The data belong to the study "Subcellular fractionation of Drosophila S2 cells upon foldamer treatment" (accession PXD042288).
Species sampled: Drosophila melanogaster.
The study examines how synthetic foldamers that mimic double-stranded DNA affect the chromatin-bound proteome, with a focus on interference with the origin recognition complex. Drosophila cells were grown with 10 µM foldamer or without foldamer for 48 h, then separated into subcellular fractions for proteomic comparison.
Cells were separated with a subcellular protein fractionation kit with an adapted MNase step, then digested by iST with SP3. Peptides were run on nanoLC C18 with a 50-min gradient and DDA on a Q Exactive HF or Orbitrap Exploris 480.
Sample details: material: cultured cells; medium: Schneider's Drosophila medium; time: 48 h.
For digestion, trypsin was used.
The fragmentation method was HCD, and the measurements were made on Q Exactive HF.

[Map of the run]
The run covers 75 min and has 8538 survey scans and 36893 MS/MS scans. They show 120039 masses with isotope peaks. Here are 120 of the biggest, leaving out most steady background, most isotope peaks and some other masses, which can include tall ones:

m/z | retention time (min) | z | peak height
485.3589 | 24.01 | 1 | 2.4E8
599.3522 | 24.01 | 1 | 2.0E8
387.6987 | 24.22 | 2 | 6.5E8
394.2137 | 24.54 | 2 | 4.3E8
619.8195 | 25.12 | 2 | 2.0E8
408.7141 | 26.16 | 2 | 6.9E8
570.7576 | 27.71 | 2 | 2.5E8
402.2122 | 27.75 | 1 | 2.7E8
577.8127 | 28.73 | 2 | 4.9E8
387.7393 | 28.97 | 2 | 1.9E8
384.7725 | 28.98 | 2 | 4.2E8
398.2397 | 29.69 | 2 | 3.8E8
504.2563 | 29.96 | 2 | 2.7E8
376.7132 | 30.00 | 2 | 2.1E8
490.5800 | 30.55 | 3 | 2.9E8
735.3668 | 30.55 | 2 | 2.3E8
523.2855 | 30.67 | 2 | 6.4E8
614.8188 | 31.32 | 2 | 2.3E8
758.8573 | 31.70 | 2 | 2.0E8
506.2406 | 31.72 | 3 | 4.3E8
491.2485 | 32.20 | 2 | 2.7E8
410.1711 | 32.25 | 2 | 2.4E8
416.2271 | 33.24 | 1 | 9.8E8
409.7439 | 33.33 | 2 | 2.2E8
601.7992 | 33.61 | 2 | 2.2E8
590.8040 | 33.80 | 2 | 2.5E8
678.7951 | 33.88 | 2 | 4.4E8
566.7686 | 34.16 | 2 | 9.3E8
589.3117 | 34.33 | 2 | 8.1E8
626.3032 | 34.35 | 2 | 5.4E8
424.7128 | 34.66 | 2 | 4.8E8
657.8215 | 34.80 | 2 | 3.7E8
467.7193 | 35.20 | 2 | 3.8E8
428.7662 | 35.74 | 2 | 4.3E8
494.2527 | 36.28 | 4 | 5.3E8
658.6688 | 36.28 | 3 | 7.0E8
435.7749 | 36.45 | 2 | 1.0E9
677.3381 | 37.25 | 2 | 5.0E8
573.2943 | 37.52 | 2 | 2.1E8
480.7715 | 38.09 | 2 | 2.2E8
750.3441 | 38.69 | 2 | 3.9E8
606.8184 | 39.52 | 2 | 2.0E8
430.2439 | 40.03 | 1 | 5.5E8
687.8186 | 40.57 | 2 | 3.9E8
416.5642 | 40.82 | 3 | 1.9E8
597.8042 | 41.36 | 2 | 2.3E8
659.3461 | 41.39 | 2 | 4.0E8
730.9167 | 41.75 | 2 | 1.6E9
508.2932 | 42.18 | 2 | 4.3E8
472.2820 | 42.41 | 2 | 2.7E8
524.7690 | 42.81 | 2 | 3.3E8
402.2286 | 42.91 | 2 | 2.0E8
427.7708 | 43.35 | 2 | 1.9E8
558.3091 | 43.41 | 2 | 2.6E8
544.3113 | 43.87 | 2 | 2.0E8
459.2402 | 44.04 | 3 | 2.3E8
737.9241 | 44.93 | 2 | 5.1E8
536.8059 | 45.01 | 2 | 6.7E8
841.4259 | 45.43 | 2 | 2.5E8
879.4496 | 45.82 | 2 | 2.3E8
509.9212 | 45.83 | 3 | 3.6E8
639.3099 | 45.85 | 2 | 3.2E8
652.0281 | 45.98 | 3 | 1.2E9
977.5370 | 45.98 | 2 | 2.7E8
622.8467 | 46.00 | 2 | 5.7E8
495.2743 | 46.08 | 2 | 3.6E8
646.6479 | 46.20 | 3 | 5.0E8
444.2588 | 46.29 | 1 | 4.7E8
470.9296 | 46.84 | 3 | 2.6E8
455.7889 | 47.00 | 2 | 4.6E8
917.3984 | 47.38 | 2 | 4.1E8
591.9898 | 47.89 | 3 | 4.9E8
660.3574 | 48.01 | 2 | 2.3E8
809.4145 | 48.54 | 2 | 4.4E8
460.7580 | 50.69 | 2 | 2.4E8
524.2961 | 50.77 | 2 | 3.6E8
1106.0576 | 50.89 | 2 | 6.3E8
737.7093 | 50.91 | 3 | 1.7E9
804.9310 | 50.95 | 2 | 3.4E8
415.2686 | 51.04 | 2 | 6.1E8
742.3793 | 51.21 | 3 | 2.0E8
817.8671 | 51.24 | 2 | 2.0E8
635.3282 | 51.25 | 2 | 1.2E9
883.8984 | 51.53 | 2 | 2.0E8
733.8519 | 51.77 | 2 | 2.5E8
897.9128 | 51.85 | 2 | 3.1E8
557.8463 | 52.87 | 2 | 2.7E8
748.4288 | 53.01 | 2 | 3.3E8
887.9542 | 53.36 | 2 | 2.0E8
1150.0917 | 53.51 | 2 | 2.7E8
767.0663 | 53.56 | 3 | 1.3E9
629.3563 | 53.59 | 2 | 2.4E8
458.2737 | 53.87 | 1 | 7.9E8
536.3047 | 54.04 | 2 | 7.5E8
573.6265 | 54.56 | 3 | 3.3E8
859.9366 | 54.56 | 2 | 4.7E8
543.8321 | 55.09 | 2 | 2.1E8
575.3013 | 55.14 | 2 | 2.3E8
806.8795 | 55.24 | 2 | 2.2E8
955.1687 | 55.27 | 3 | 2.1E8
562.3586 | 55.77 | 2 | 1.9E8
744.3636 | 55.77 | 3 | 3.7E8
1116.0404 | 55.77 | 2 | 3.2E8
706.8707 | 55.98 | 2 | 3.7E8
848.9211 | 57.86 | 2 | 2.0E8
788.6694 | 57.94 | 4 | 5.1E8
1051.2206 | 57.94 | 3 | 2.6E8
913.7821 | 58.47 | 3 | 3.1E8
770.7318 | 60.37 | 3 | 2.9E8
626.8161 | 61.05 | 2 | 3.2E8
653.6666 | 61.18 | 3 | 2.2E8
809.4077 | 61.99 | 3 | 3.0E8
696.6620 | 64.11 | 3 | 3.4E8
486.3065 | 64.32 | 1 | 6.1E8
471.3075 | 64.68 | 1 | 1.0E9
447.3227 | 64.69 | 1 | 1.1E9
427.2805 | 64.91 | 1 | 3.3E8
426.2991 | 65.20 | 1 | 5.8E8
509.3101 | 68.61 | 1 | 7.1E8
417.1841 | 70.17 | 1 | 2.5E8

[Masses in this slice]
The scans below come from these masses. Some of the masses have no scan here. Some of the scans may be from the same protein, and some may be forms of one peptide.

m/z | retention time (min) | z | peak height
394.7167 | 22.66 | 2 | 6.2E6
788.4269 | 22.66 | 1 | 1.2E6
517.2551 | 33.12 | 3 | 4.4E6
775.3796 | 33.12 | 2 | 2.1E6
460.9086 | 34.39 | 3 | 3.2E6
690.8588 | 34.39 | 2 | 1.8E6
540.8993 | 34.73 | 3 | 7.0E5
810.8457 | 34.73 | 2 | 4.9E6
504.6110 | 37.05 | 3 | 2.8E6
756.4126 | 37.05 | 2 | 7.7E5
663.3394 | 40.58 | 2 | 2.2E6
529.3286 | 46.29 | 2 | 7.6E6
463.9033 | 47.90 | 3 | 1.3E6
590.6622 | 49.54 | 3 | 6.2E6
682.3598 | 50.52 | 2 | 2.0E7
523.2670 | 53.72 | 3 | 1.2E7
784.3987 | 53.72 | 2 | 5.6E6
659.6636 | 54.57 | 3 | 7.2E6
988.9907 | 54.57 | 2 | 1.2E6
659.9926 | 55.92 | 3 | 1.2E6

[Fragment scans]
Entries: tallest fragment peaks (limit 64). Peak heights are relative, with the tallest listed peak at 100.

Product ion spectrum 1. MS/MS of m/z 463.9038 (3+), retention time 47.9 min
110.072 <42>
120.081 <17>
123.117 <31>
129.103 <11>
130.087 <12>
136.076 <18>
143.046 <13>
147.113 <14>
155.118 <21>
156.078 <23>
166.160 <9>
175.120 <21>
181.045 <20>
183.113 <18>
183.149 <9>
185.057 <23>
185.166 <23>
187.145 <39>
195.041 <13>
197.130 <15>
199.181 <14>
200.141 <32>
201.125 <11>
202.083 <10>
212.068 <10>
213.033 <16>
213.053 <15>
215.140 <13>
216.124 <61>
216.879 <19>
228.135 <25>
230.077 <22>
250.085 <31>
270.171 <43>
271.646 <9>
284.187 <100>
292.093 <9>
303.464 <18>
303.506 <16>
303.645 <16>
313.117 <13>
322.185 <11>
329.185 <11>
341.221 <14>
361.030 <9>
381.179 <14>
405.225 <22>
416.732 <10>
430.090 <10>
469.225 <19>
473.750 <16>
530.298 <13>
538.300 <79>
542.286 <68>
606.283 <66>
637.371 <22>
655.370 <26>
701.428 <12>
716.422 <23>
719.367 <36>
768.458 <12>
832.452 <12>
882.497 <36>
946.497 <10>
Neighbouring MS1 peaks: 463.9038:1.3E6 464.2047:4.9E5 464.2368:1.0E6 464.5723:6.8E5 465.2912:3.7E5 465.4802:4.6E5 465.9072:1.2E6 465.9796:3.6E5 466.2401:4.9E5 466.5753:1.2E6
Peptide: DNTINLIHM[Oxidation]FR [0.99]
Fragment annotation: 542.286 y(4)-64, 606.283 y(4), 110.072 H immonium, 882.497 y(7)-64, 719.367 y(5), 655.370 y(5)-64, 230.077 b(2), 405.225 y(3)-64, 175.120 y(1), 469.225 y(3), 120.081 F immonium, 473.750 y(7)^2, 303.645 y(4)^2, 213.053 b(2)-17, 341.221 internal INL, 530.298 y(8)^2, 313.117 b(3)-18, 768.458 y(6)-64, 832.452 y(6), 329.185 internal NTI, 322.185 y(2), 202.083 a(2), 946.497 y(7), 212.068 b(2)-18, 416.732 y(6)^2, 271.646 y(4)-64^2

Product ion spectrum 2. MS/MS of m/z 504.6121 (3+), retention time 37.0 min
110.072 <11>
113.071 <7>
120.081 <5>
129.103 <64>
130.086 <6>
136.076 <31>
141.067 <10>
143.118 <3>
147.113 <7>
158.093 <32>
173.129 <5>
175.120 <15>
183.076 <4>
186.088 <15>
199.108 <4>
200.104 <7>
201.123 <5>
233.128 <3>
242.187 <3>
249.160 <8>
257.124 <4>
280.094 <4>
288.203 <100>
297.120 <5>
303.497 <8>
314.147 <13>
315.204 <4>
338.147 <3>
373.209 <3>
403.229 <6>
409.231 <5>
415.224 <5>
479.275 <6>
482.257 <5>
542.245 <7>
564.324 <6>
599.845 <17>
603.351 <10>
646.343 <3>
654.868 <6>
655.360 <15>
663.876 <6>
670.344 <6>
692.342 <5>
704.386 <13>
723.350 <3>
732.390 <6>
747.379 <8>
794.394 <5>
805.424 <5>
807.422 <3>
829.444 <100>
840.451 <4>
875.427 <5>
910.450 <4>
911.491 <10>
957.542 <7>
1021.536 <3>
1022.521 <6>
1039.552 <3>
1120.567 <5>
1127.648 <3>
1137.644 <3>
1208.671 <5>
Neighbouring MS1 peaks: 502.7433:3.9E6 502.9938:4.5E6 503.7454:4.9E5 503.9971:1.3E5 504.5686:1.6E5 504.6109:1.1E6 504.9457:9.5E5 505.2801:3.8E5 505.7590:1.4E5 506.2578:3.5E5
Peptide: NAQAGLKPESIDIR [0.99]
Fragment annotation: 288.203 y(2), 829.444 y(7), 158.093 a(2), 599.845 y(11)^2, 186.088 b(2), 655.360 y(12)-17^2, 175.120 y(1), 314.147 b(3), 603.351 y(5), 542.245 internal PESID, 957.542 y(8), 200.104 internal AQ, 564.324 y(10)^2, 479.275 y(8)^2, 663.876 y(12)^2, 403.229 y(3), 732.390 y(6), 654.868 y(12)-18^2, 415.224 y(7)^2, 173.129 internal SI-28, 201.123 internal SI, 297.120 b(3)-17, 257.124 internal QAG, 1127.648 y(10), 242.187 internal LK

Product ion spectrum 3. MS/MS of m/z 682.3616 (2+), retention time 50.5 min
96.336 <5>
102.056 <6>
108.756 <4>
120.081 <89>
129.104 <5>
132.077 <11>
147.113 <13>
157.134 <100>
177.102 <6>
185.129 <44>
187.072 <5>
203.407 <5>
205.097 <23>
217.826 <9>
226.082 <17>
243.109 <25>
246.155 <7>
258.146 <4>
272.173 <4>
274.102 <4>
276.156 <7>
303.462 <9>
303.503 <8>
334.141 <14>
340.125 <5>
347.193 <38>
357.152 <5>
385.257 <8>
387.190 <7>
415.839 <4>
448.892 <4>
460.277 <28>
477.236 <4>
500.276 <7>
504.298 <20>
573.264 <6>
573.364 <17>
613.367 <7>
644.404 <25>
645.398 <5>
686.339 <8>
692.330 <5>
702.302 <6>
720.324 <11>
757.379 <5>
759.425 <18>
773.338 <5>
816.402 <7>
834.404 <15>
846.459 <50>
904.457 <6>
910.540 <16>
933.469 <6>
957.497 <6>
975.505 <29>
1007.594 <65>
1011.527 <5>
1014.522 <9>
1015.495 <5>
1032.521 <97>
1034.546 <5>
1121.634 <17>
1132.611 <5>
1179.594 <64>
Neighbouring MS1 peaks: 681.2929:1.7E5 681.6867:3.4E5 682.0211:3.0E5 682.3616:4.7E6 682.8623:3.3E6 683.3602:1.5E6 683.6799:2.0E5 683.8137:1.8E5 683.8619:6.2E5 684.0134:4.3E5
Peptide: AIFGESDALIAEK [0.99]
Fragment annotation: 157.134 a(2), 1032.521 y(10), 120.081 F immonium, 1179.594 y(11), 846.459 y(8), 185.129 b(2), 347.193 y(3), 975.505 y(9), 460.277 y(4), 644.404 y(6), 205.097 internal FG, 759.425 y(7), 573.364 y(5), 334.141 internal FGE, 147.113 y(1), 720.324 b(7), 1014.522 y(10)-18, 276.156 y(2), 387.190 internal SDAL, 702.302 b(7)-18, 177.102 internal FG-28, 904.457 b(9), 957.497 y(9)-18, 102.056 E immonium, 1015.495 y(10)-17, 187.072 internal GE, 773.338 b(8)-18, 692.330 a(7), 129.104 y(1)-18, 258.146 y(2)-18, 274.102 internal GES
Likely co-fragmented peptide: NQNPPSLLDLPR [z=2] - 243.109 b(2), 272.173 y(2), 357.152 b(3), 385.257 y(3), 613.367 y(5), 910.540 y(8), 1007.594 y(9), 1121.634 y(10)

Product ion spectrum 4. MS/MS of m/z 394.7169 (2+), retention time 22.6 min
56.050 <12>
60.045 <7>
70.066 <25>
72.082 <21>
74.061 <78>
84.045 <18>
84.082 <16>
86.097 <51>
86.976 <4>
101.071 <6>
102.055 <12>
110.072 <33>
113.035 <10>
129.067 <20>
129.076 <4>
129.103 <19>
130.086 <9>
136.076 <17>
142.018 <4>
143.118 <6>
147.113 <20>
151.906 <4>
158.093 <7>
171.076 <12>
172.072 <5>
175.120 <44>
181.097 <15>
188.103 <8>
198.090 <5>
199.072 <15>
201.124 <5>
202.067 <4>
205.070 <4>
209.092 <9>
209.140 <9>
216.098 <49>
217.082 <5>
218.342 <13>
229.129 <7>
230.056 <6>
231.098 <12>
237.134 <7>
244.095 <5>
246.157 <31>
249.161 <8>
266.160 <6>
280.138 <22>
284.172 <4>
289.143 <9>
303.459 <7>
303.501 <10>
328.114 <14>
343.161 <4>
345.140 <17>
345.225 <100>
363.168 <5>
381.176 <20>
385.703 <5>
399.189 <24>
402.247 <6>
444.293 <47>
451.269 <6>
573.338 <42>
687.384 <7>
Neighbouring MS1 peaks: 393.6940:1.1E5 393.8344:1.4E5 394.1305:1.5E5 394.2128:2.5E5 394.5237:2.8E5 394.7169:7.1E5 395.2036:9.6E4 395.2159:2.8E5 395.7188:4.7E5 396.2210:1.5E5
Peptide: TNEVVAR [0.99]
Fragment annotation: 345.225 y(3), 74.061 a(1), 216.098 b(2), 444.293 y(4), 175.120 y(1), 573.338 y(5), 246.157 y(2), 72.082 V immonium, 84.045 E-18 immonium, 345.140 b(3), 199.072 b(2)-17, 328.114 b(3)-17, 102.055 E immonium, 188.103 a(2), 687.384 y(6), 229.129 y(2)-17, 158.093 y(1)-17, 198.090 b(2)-18, 244.095 internal NE, 343.161 internal NEV

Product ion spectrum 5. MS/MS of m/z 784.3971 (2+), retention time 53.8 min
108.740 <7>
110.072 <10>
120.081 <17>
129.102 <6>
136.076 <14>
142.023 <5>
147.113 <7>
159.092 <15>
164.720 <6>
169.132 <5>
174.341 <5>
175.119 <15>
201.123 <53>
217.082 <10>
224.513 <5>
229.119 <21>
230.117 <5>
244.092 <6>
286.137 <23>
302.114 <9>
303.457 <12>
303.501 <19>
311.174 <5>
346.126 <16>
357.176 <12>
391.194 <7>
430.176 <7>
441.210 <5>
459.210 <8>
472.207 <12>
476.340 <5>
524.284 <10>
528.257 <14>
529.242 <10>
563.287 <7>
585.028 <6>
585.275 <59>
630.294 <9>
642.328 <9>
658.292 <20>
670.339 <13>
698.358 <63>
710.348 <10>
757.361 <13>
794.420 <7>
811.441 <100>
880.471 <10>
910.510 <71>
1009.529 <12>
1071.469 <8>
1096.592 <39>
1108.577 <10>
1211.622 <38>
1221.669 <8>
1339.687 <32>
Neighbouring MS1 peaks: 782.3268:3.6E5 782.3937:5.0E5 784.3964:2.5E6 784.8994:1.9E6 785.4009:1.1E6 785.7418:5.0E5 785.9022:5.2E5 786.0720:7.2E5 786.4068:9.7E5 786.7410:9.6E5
Peptide: DIGADWVILGHSER [0.99]
Fragment annotation: 811.441 y(7), 910.510 y(8), 698.358 y(6), 585.275 y(5), 201.123 a(2), 1096.592 y(9), 1211.622 y(10), 1339.687 y(12), 286.137 b(3), 229.119 b(2), 658.292 b(6), 175.119 y(1), 159.092 W immonium, 528.257 y(4), 757.361 b(7), 670.339 y(12)^2, 472.207 b(5), 357.176 b(4), 217.082 internal SE, 110.072 H immonium, 302.114 internal DW, 630.294 a(6), 391.194 y(3), 794.420 y(7)-17, 430.176 internal GADW, 244.092 internal GAD

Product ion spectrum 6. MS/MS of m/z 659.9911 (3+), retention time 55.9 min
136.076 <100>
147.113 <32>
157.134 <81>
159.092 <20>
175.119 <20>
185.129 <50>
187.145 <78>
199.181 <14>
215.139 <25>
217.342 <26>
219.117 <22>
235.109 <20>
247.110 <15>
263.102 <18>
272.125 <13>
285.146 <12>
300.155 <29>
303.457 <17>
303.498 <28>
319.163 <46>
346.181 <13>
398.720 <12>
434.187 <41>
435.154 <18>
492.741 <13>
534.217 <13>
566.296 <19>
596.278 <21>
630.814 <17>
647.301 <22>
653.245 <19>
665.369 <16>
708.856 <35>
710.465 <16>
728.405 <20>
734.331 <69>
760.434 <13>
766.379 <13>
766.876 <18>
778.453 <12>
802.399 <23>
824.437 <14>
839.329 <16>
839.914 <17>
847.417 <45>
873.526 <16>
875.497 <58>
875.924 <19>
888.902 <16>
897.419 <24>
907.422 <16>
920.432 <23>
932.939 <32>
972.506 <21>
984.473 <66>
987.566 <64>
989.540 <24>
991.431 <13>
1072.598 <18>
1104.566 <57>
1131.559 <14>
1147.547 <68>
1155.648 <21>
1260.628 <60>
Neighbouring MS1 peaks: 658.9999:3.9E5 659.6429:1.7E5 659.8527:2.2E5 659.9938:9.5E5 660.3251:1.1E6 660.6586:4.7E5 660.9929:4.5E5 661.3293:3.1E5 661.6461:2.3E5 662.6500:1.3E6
Peptide: IADFDGVLYHISNVN[Deamidated]GDK [0.99]
Fragment annotation: 136.076 Y immonium, 157.134 a(2), 734.331 y(7), 1147.547 y(10), 984.473 y(9), 1260.628 y(11), 185.129 b(2), 319.163 y(3), 847.417 y(8), 434.187 y(4), 708.856 y(13)^2, 147.113 y(1), 932.939 y(17)^2, 300.155 b(3), 897.419 y(16)^2, 647.301 y(6), 235.109 internal DF-28, 263.102 internal DF, 435.154 internal DFDG, 766.876 y(14)^2+i, 839.914 y(15)^2, 630.814 y(11)^2, 888.902 y(16)-17^2, 907.422 b(17)-18^2, 1131.559 b(10), 492.741 y(9)^2, 766.379 y(14)^2, 272.125 internal DGV

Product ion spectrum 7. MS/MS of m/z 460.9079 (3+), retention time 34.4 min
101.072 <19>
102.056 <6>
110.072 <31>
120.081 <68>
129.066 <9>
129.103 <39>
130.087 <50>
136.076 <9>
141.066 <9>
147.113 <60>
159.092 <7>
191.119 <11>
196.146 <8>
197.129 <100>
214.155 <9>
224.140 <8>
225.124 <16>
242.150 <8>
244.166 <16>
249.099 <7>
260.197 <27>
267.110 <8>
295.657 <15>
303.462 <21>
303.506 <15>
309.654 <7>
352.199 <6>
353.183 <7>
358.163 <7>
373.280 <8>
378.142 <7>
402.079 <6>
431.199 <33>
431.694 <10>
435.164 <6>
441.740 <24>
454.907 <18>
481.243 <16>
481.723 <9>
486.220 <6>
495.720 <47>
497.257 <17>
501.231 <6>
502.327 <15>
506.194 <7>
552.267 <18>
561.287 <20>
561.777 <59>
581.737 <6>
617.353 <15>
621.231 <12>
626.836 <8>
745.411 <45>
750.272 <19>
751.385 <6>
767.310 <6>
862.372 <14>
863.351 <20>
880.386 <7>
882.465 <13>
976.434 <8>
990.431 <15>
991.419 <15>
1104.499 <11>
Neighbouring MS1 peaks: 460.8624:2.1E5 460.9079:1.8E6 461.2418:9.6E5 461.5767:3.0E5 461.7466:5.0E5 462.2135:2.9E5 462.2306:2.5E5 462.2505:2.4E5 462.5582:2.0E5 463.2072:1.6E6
Peptide: QLQEHGADELLK [0.99]
Fragment annotation: 147.113 y(1), 561.777 y(10)-17^2, 130.087 y(1)-17, 495.720 b(9)-18^2, 745.411 y(7), 129.103 y(1)-18, 431.199 b(8)-18^2, 110.072 H immonium, 260.197 y(2), 441.740 y(8)^2, 561.287 y(10)-18^2, 101.072 a(1), 552.267 b(10)-18^2, 454.907 prec-18^3, 497.257 y(9)-18^2, 225.124 b(2)-17, 481.243 b(4)-18, 502.327 y(4), 991.419 b(9)-17, 617.353 y(5), 990.431 b(9)-18, 862.372 b(8)-17, 882.465 y(8), 1104.499 b(10)-17, 431.694 b(8)-17^2, 214.155 a(2), 129.066 internal GA, 242.150 b(2), 224.140 b(2)-18, 626.836 y(11)^2, 267.110 internal EH, 373.280 y(3), 358.163 internal DEL, 353.183 b(3)-17, 309.654 b(5)-18^2, 249.099 internal EH-18, 102.056 E immonium, 352.199 b(3)-18

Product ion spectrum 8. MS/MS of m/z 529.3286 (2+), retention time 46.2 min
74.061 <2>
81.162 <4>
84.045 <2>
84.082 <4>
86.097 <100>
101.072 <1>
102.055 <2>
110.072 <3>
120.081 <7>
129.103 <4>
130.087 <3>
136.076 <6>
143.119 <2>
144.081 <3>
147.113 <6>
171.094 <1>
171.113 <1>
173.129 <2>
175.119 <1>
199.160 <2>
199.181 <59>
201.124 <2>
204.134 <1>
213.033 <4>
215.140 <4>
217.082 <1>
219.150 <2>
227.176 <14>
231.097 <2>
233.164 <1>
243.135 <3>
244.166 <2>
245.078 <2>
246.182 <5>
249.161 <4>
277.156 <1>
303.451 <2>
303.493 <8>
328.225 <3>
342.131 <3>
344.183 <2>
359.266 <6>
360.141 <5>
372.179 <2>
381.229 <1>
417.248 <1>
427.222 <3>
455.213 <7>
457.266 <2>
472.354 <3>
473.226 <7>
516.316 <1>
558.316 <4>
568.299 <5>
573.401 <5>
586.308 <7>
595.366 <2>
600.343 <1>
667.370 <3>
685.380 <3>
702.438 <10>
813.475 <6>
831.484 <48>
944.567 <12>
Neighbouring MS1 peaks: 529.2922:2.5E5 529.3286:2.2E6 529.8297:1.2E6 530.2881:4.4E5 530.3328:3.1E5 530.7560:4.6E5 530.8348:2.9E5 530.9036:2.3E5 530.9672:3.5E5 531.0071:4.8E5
Peptide: IIEETLLVK [0.99]
Fragment annotation: 86.097 L/I immonium, 199.181 a(2), 831.484 y(7), 227.176 b(2), 944.567 y(8), 702.438 y(6), 586.308 b(5), 473.226 internal IEET, 813.475 y(7)-18, 359.266 y(3), 147.113 y(1), 573.401 y(5), 246.182 y(2), 360.141 internal EET, 568.299 b(5)-18, 129.103 y(1)-18, 84.082 K-17 immonium, 558.316 a(5), 215.140 internal TL, 342.131 internal EET-18, 243.135 internal IE, 130.087 y(1)-17, 472.354 y(4), 328.225 a(3), 84.045 E-18 immonium, 102.055 E immonium, 344.183 internal ETL, 74.061 T immonium, 231.097 internal ET, 457.266 internal ETLL, 372.179 internal IEE

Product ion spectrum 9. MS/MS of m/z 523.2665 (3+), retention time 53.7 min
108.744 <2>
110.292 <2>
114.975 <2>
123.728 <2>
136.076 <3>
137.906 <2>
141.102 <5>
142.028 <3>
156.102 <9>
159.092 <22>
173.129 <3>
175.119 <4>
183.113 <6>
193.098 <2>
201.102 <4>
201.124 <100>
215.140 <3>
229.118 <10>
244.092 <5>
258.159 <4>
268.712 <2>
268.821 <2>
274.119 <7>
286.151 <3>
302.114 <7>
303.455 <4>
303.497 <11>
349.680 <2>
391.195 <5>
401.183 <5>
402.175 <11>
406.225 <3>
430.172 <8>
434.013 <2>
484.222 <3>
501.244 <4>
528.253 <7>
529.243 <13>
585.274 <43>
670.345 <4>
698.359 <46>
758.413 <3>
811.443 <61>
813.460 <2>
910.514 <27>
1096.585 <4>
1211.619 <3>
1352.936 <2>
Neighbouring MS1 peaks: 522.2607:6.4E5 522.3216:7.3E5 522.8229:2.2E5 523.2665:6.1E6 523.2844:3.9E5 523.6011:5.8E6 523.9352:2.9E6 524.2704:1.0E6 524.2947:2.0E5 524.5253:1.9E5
The same neutral mass as scan 5, in a different charge state and at about the same time. Recurring here: scan 5's y(4), y(5), y(6), y(7), y(8), y(9), y(10) and y(12)^2.
Peptide: DIGADWVILGHSER [0.99]
Fragment annotation: 201.124 a(2), 811.443 y(7), 698.359 y(6), 585.274 y(5), 910.514 y(8), 159.092 W immonium, 229.118 b(2), 430.172 internal GADW, 302.114 internal DW, 274.119 internal DW-28, 528.253 y(4), 244.092 internal GAD, 391.195 y(3), 401.183 internal DWV, 1096.585 y(9), 175.119 y(1), 670.345 y(12)^2, 1211.619 y(10), 406.225 y(7)^2, 286.151 y(2)-18, 349.680 y(6)^2

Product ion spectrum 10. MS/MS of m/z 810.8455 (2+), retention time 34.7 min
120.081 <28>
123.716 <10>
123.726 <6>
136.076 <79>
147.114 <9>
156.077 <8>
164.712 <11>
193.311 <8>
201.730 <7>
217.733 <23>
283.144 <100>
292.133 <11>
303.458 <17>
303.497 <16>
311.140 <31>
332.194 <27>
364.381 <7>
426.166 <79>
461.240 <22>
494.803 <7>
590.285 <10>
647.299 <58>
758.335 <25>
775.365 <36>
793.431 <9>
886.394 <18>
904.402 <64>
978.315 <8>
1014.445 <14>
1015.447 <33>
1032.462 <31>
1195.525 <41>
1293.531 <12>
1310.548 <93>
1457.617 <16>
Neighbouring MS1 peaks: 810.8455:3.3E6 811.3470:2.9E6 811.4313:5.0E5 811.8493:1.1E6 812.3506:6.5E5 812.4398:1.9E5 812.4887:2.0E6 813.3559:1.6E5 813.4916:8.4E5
Peptide: YFDYQEQGEEGQK [0.99]
Fragment annotation: 283.144 a(2), 1310.548 y(11), 426.166 b(3), 136.076 Y immonium, 904.402 y(8), 647.299 y(6), 1195.525 y(10), 775.365 y(7), 1015.447 y(9)-17, 311.140 b(2), 1032.462 y(9), 120.081 F immonium, 332.194 y(3), 758.335 y(7)-17, 461.240 y(4), 886.394 y(8)-18, 1457.617 y(12), 1014.445 y(9)-18, 1293.531 y(11)-17, 590.285 y(5), 147.114 y(1)

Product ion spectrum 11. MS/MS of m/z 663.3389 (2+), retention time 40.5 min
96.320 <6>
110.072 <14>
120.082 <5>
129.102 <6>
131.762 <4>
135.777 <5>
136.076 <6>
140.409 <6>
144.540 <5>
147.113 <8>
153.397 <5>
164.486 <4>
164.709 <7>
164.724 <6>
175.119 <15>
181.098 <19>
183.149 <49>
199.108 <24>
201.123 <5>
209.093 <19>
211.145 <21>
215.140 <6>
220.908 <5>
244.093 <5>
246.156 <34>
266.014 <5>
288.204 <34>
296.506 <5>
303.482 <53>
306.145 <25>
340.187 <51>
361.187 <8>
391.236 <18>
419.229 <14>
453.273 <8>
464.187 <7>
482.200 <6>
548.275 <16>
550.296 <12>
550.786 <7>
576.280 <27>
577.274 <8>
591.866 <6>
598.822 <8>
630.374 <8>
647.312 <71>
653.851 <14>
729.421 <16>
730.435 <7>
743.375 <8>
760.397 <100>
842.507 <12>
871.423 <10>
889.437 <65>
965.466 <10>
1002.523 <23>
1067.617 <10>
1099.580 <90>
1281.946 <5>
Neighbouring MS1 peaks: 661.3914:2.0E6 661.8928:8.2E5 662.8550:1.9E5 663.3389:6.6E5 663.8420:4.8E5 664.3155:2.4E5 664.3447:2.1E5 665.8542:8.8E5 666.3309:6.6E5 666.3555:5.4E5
Peptide: EPPLELANTDAR [0.99]
Fragment annotation: 760.397 y(7), 1099.580 y(10), 647.312 y(6), 889.437 y(8), 340.187 internal PLE, 183.149 internal PL-28, 246.156 y(2), 576.280 y(5), 306.145 b(3)-18, 199.108 a(2), 1002.523 y(9), 211.145 internal PL, 209.093 b(2)-18, 548.275 b(5)-18, 175.119 y(1), 419.229 b(4)-18, 550.296 y(10)^2, 871.423 y(8)-18, 598.822 y(11)^2, 361.187 y(3), 743.375 y(7)-17, 453.273 internal PLEL

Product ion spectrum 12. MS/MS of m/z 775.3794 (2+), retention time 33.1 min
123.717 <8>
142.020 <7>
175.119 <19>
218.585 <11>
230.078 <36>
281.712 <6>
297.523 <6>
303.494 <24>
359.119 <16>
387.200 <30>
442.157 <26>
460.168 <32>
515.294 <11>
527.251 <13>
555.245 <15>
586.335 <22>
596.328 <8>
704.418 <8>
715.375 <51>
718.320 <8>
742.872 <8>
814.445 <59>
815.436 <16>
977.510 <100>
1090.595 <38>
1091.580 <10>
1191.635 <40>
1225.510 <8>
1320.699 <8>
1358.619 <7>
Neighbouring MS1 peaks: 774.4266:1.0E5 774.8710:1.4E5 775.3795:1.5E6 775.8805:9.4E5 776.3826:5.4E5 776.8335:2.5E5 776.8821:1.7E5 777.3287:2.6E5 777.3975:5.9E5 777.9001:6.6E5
Peptide: NDETLYVEAKPDR [0.99]
Fragment annotation: 977.510 y(8), 814.445 y(7), 715.375 y(6), 1191.635 y(10), 1090.595 y(9), 230.078 b(2), 460.168 b(4), 387.200 y(3), 442.157 b(4)-18, 586.335 y(5), 175.119 y(1), 359.119 b(3), 555.245 b(5)-18, 515.294 y(4), 596.328 y(10)^2, 1320.699 y(11), 1358.619 b(12)-17

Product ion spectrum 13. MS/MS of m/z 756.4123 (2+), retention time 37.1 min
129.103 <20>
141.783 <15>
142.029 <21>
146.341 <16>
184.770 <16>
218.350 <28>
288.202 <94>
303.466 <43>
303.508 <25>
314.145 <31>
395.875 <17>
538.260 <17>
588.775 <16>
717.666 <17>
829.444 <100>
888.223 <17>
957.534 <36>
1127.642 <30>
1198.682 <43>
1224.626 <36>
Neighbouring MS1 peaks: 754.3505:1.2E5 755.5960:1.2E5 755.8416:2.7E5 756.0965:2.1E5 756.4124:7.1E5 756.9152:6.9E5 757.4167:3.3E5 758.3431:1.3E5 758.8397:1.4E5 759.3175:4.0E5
Same neutral mass as scan 2, in a different charge state and at about the same time. The peaks in common include scan 2's b(3), y(2), y(7), y(8) and y(10).
Peptide: NAQAGLKPESIDIR [0.90]
Fragment annotation: 829.444 y(7), 288.202 y(2), 1198.682 y(11), 1224.626 b(12), 957.534 y(8), 314.145 b(3), 1127.642 y(10), 538.260 b(6)-17

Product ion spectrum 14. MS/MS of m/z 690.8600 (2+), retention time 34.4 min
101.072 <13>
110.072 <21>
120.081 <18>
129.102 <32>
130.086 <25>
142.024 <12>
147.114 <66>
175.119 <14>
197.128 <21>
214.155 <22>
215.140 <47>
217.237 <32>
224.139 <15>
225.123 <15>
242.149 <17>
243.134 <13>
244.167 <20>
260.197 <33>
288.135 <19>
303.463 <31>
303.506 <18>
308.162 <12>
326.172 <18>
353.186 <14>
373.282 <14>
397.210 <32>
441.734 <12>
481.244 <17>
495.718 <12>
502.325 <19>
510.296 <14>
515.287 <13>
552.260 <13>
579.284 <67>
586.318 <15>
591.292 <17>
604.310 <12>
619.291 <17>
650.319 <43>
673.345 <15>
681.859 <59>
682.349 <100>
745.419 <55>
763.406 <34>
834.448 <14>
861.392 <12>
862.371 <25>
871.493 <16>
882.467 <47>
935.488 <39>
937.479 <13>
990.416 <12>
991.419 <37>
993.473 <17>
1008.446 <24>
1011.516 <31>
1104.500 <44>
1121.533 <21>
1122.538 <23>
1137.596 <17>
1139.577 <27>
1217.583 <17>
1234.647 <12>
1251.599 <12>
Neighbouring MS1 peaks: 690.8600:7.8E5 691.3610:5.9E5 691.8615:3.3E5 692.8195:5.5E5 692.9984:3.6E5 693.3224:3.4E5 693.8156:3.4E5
The same neutral mass as scan 7, at another charge and at about the same time. Shared peaks include scan 7's b(2), y(1), y(2), y(3), y(4), y(7), y(8) and y(8)^2.
Peptide: QLQEHGADELLK [0.99]
Fragment annotation: 682.349 prec-17^2, 147.114 y(1), 681.859 prec-18^2, 745.419 y(7), 215.140 internal EL-28, 882.467 y(8), 1104.500 b(10)-17, 991.419 b(9)-17, 260.197 y(2), 129.102 y(1)-18, 1011.516 y(9), 1139.577 y(10), 130.086 y(1)-17, 862.371 b(8)-17, 1008.446 b(9), 1122.538 y(10)-17, 214.155 a(2), 110.072 H immonium, 1121.533 b(10), 502.325 y(4), 1217.583 b(11)-17, 242.149 b(2), 619.291 b(5)-17, 481.244 b(4)-18, 224.139 b(2)-18, 225.123 b(2)-17, 373.282 y(3), 353.186 b(3)-17, 101.072 a(1), 552.260 b(10)-18^2, 243.134 internal EL, 441.734 y(8)^2, 495.718 b(9)-18^2, 990.416 b(9)-18, 1234.647 y(11)-18, 861.392 b(8)-18

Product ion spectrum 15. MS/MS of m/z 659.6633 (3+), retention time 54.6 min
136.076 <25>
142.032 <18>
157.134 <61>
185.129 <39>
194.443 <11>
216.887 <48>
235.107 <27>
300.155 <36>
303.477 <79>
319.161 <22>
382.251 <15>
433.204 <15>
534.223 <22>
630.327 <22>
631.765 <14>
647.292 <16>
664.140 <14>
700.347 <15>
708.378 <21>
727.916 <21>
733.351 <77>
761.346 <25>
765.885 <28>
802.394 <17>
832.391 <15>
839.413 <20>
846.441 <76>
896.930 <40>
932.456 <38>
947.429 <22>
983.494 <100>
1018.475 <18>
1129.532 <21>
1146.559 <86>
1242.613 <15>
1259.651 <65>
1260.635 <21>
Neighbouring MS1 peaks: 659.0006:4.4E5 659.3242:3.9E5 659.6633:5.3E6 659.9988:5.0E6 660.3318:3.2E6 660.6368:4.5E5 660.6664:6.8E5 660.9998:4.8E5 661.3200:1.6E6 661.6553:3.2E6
Against scan 6, the neutral mass is about 0.98 Da lighter. The peaks in common include that scan's b(2), b(3) and y(3). Shifted by that mass: scan 6's y(4) to 433.204, y(7) to 733.351, y(8) to 846.441, y(9) to 983.494, y(10) to 1146.559.
Peptide: IADFDGVLYHISNVNGDK [0.99]
Fragment annotation: 983.494 y(9), 1146.559 y(10), 733.351 y(7), 846.441 y(8), 1259.651 y(11), 157.134 a(2), 896.930 y(16)^2, 185.129 b(2), 932.456 y(17)^2, 300.155 b(3), 765.885 y(14)^2, 136.076 Y immonium, 319.161 y(3), 630.327 y(11)^2, 708.378 y(13)^2, 1129.532 y(10)-17, 839.413 y(15)^2, 1242.613 y(11)-17, 433.204 y(4)

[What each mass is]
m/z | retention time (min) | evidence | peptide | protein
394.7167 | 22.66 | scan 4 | TNEVVAR | Tpi
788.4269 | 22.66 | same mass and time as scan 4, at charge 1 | TNEVVAR | Tpi
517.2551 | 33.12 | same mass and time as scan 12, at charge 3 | NDETLYVEAKPDR | Arpc2
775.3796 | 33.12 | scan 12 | NDETLYVEAKPDR | Arpc2
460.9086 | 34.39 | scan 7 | QLQEHGADELLK | Arpc2
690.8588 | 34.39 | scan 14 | QLQEHGADELLK | Arpc2
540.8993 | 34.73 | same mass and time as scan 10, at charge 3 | YFDYQEQGEEGQK | Arpc2
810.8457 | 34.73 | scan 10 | YFDYQEQGEEGQK | Arpc2
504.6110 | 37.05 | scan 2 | NAQAGLKPESIDIR | Arpc2
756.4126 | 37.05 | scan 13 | NAQAGLKPESIDIR | Arpc2
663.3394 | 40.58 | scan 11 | EPPLELANTDAR | Arpc2
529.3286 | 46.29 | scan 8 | IIEETLLVK | Arpc2
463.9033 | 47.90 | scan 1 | DNTINLIHM[Oxidation]FR | Arpc2
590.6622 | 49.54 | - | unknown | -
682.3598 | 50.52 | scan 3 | AIFGESDALIAEK | Tpi
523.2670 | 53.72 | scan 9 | DIGADWVILGHSER | Tpi
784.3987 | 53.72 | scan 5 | DIGADWVILGHSER | Tpi
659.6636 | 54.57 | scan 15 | IADFDGVLYHISNVNGDK | Arpc2
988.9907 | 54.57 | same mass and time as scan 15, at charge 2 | IADFDGVLYHISNVNGDK | Arpc2
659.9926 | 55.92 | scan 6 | IADFDGVLYHISNVN[Deamidated]GDK | Arpc2

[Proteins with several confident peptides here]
- Scans 1, 2, 6, 7, 8, 10, 11, 12, 13, 14 and 15: 8 peptides of Actin-related protein 2/3 complex subunit 2 (Arpc2, Q9VIM5). These scans cover residues 10-18, 21-52, 66-77, 128-140, 148-160, 204-215 and 238-248 of its 301 residues.
- Scans 3, 4, 5 and 9: 3 peptides of Triosephosphate isomerase (Tpi, P29613). These scans cover residues 84-97, 99-111 and 138-144 of its 247 residues.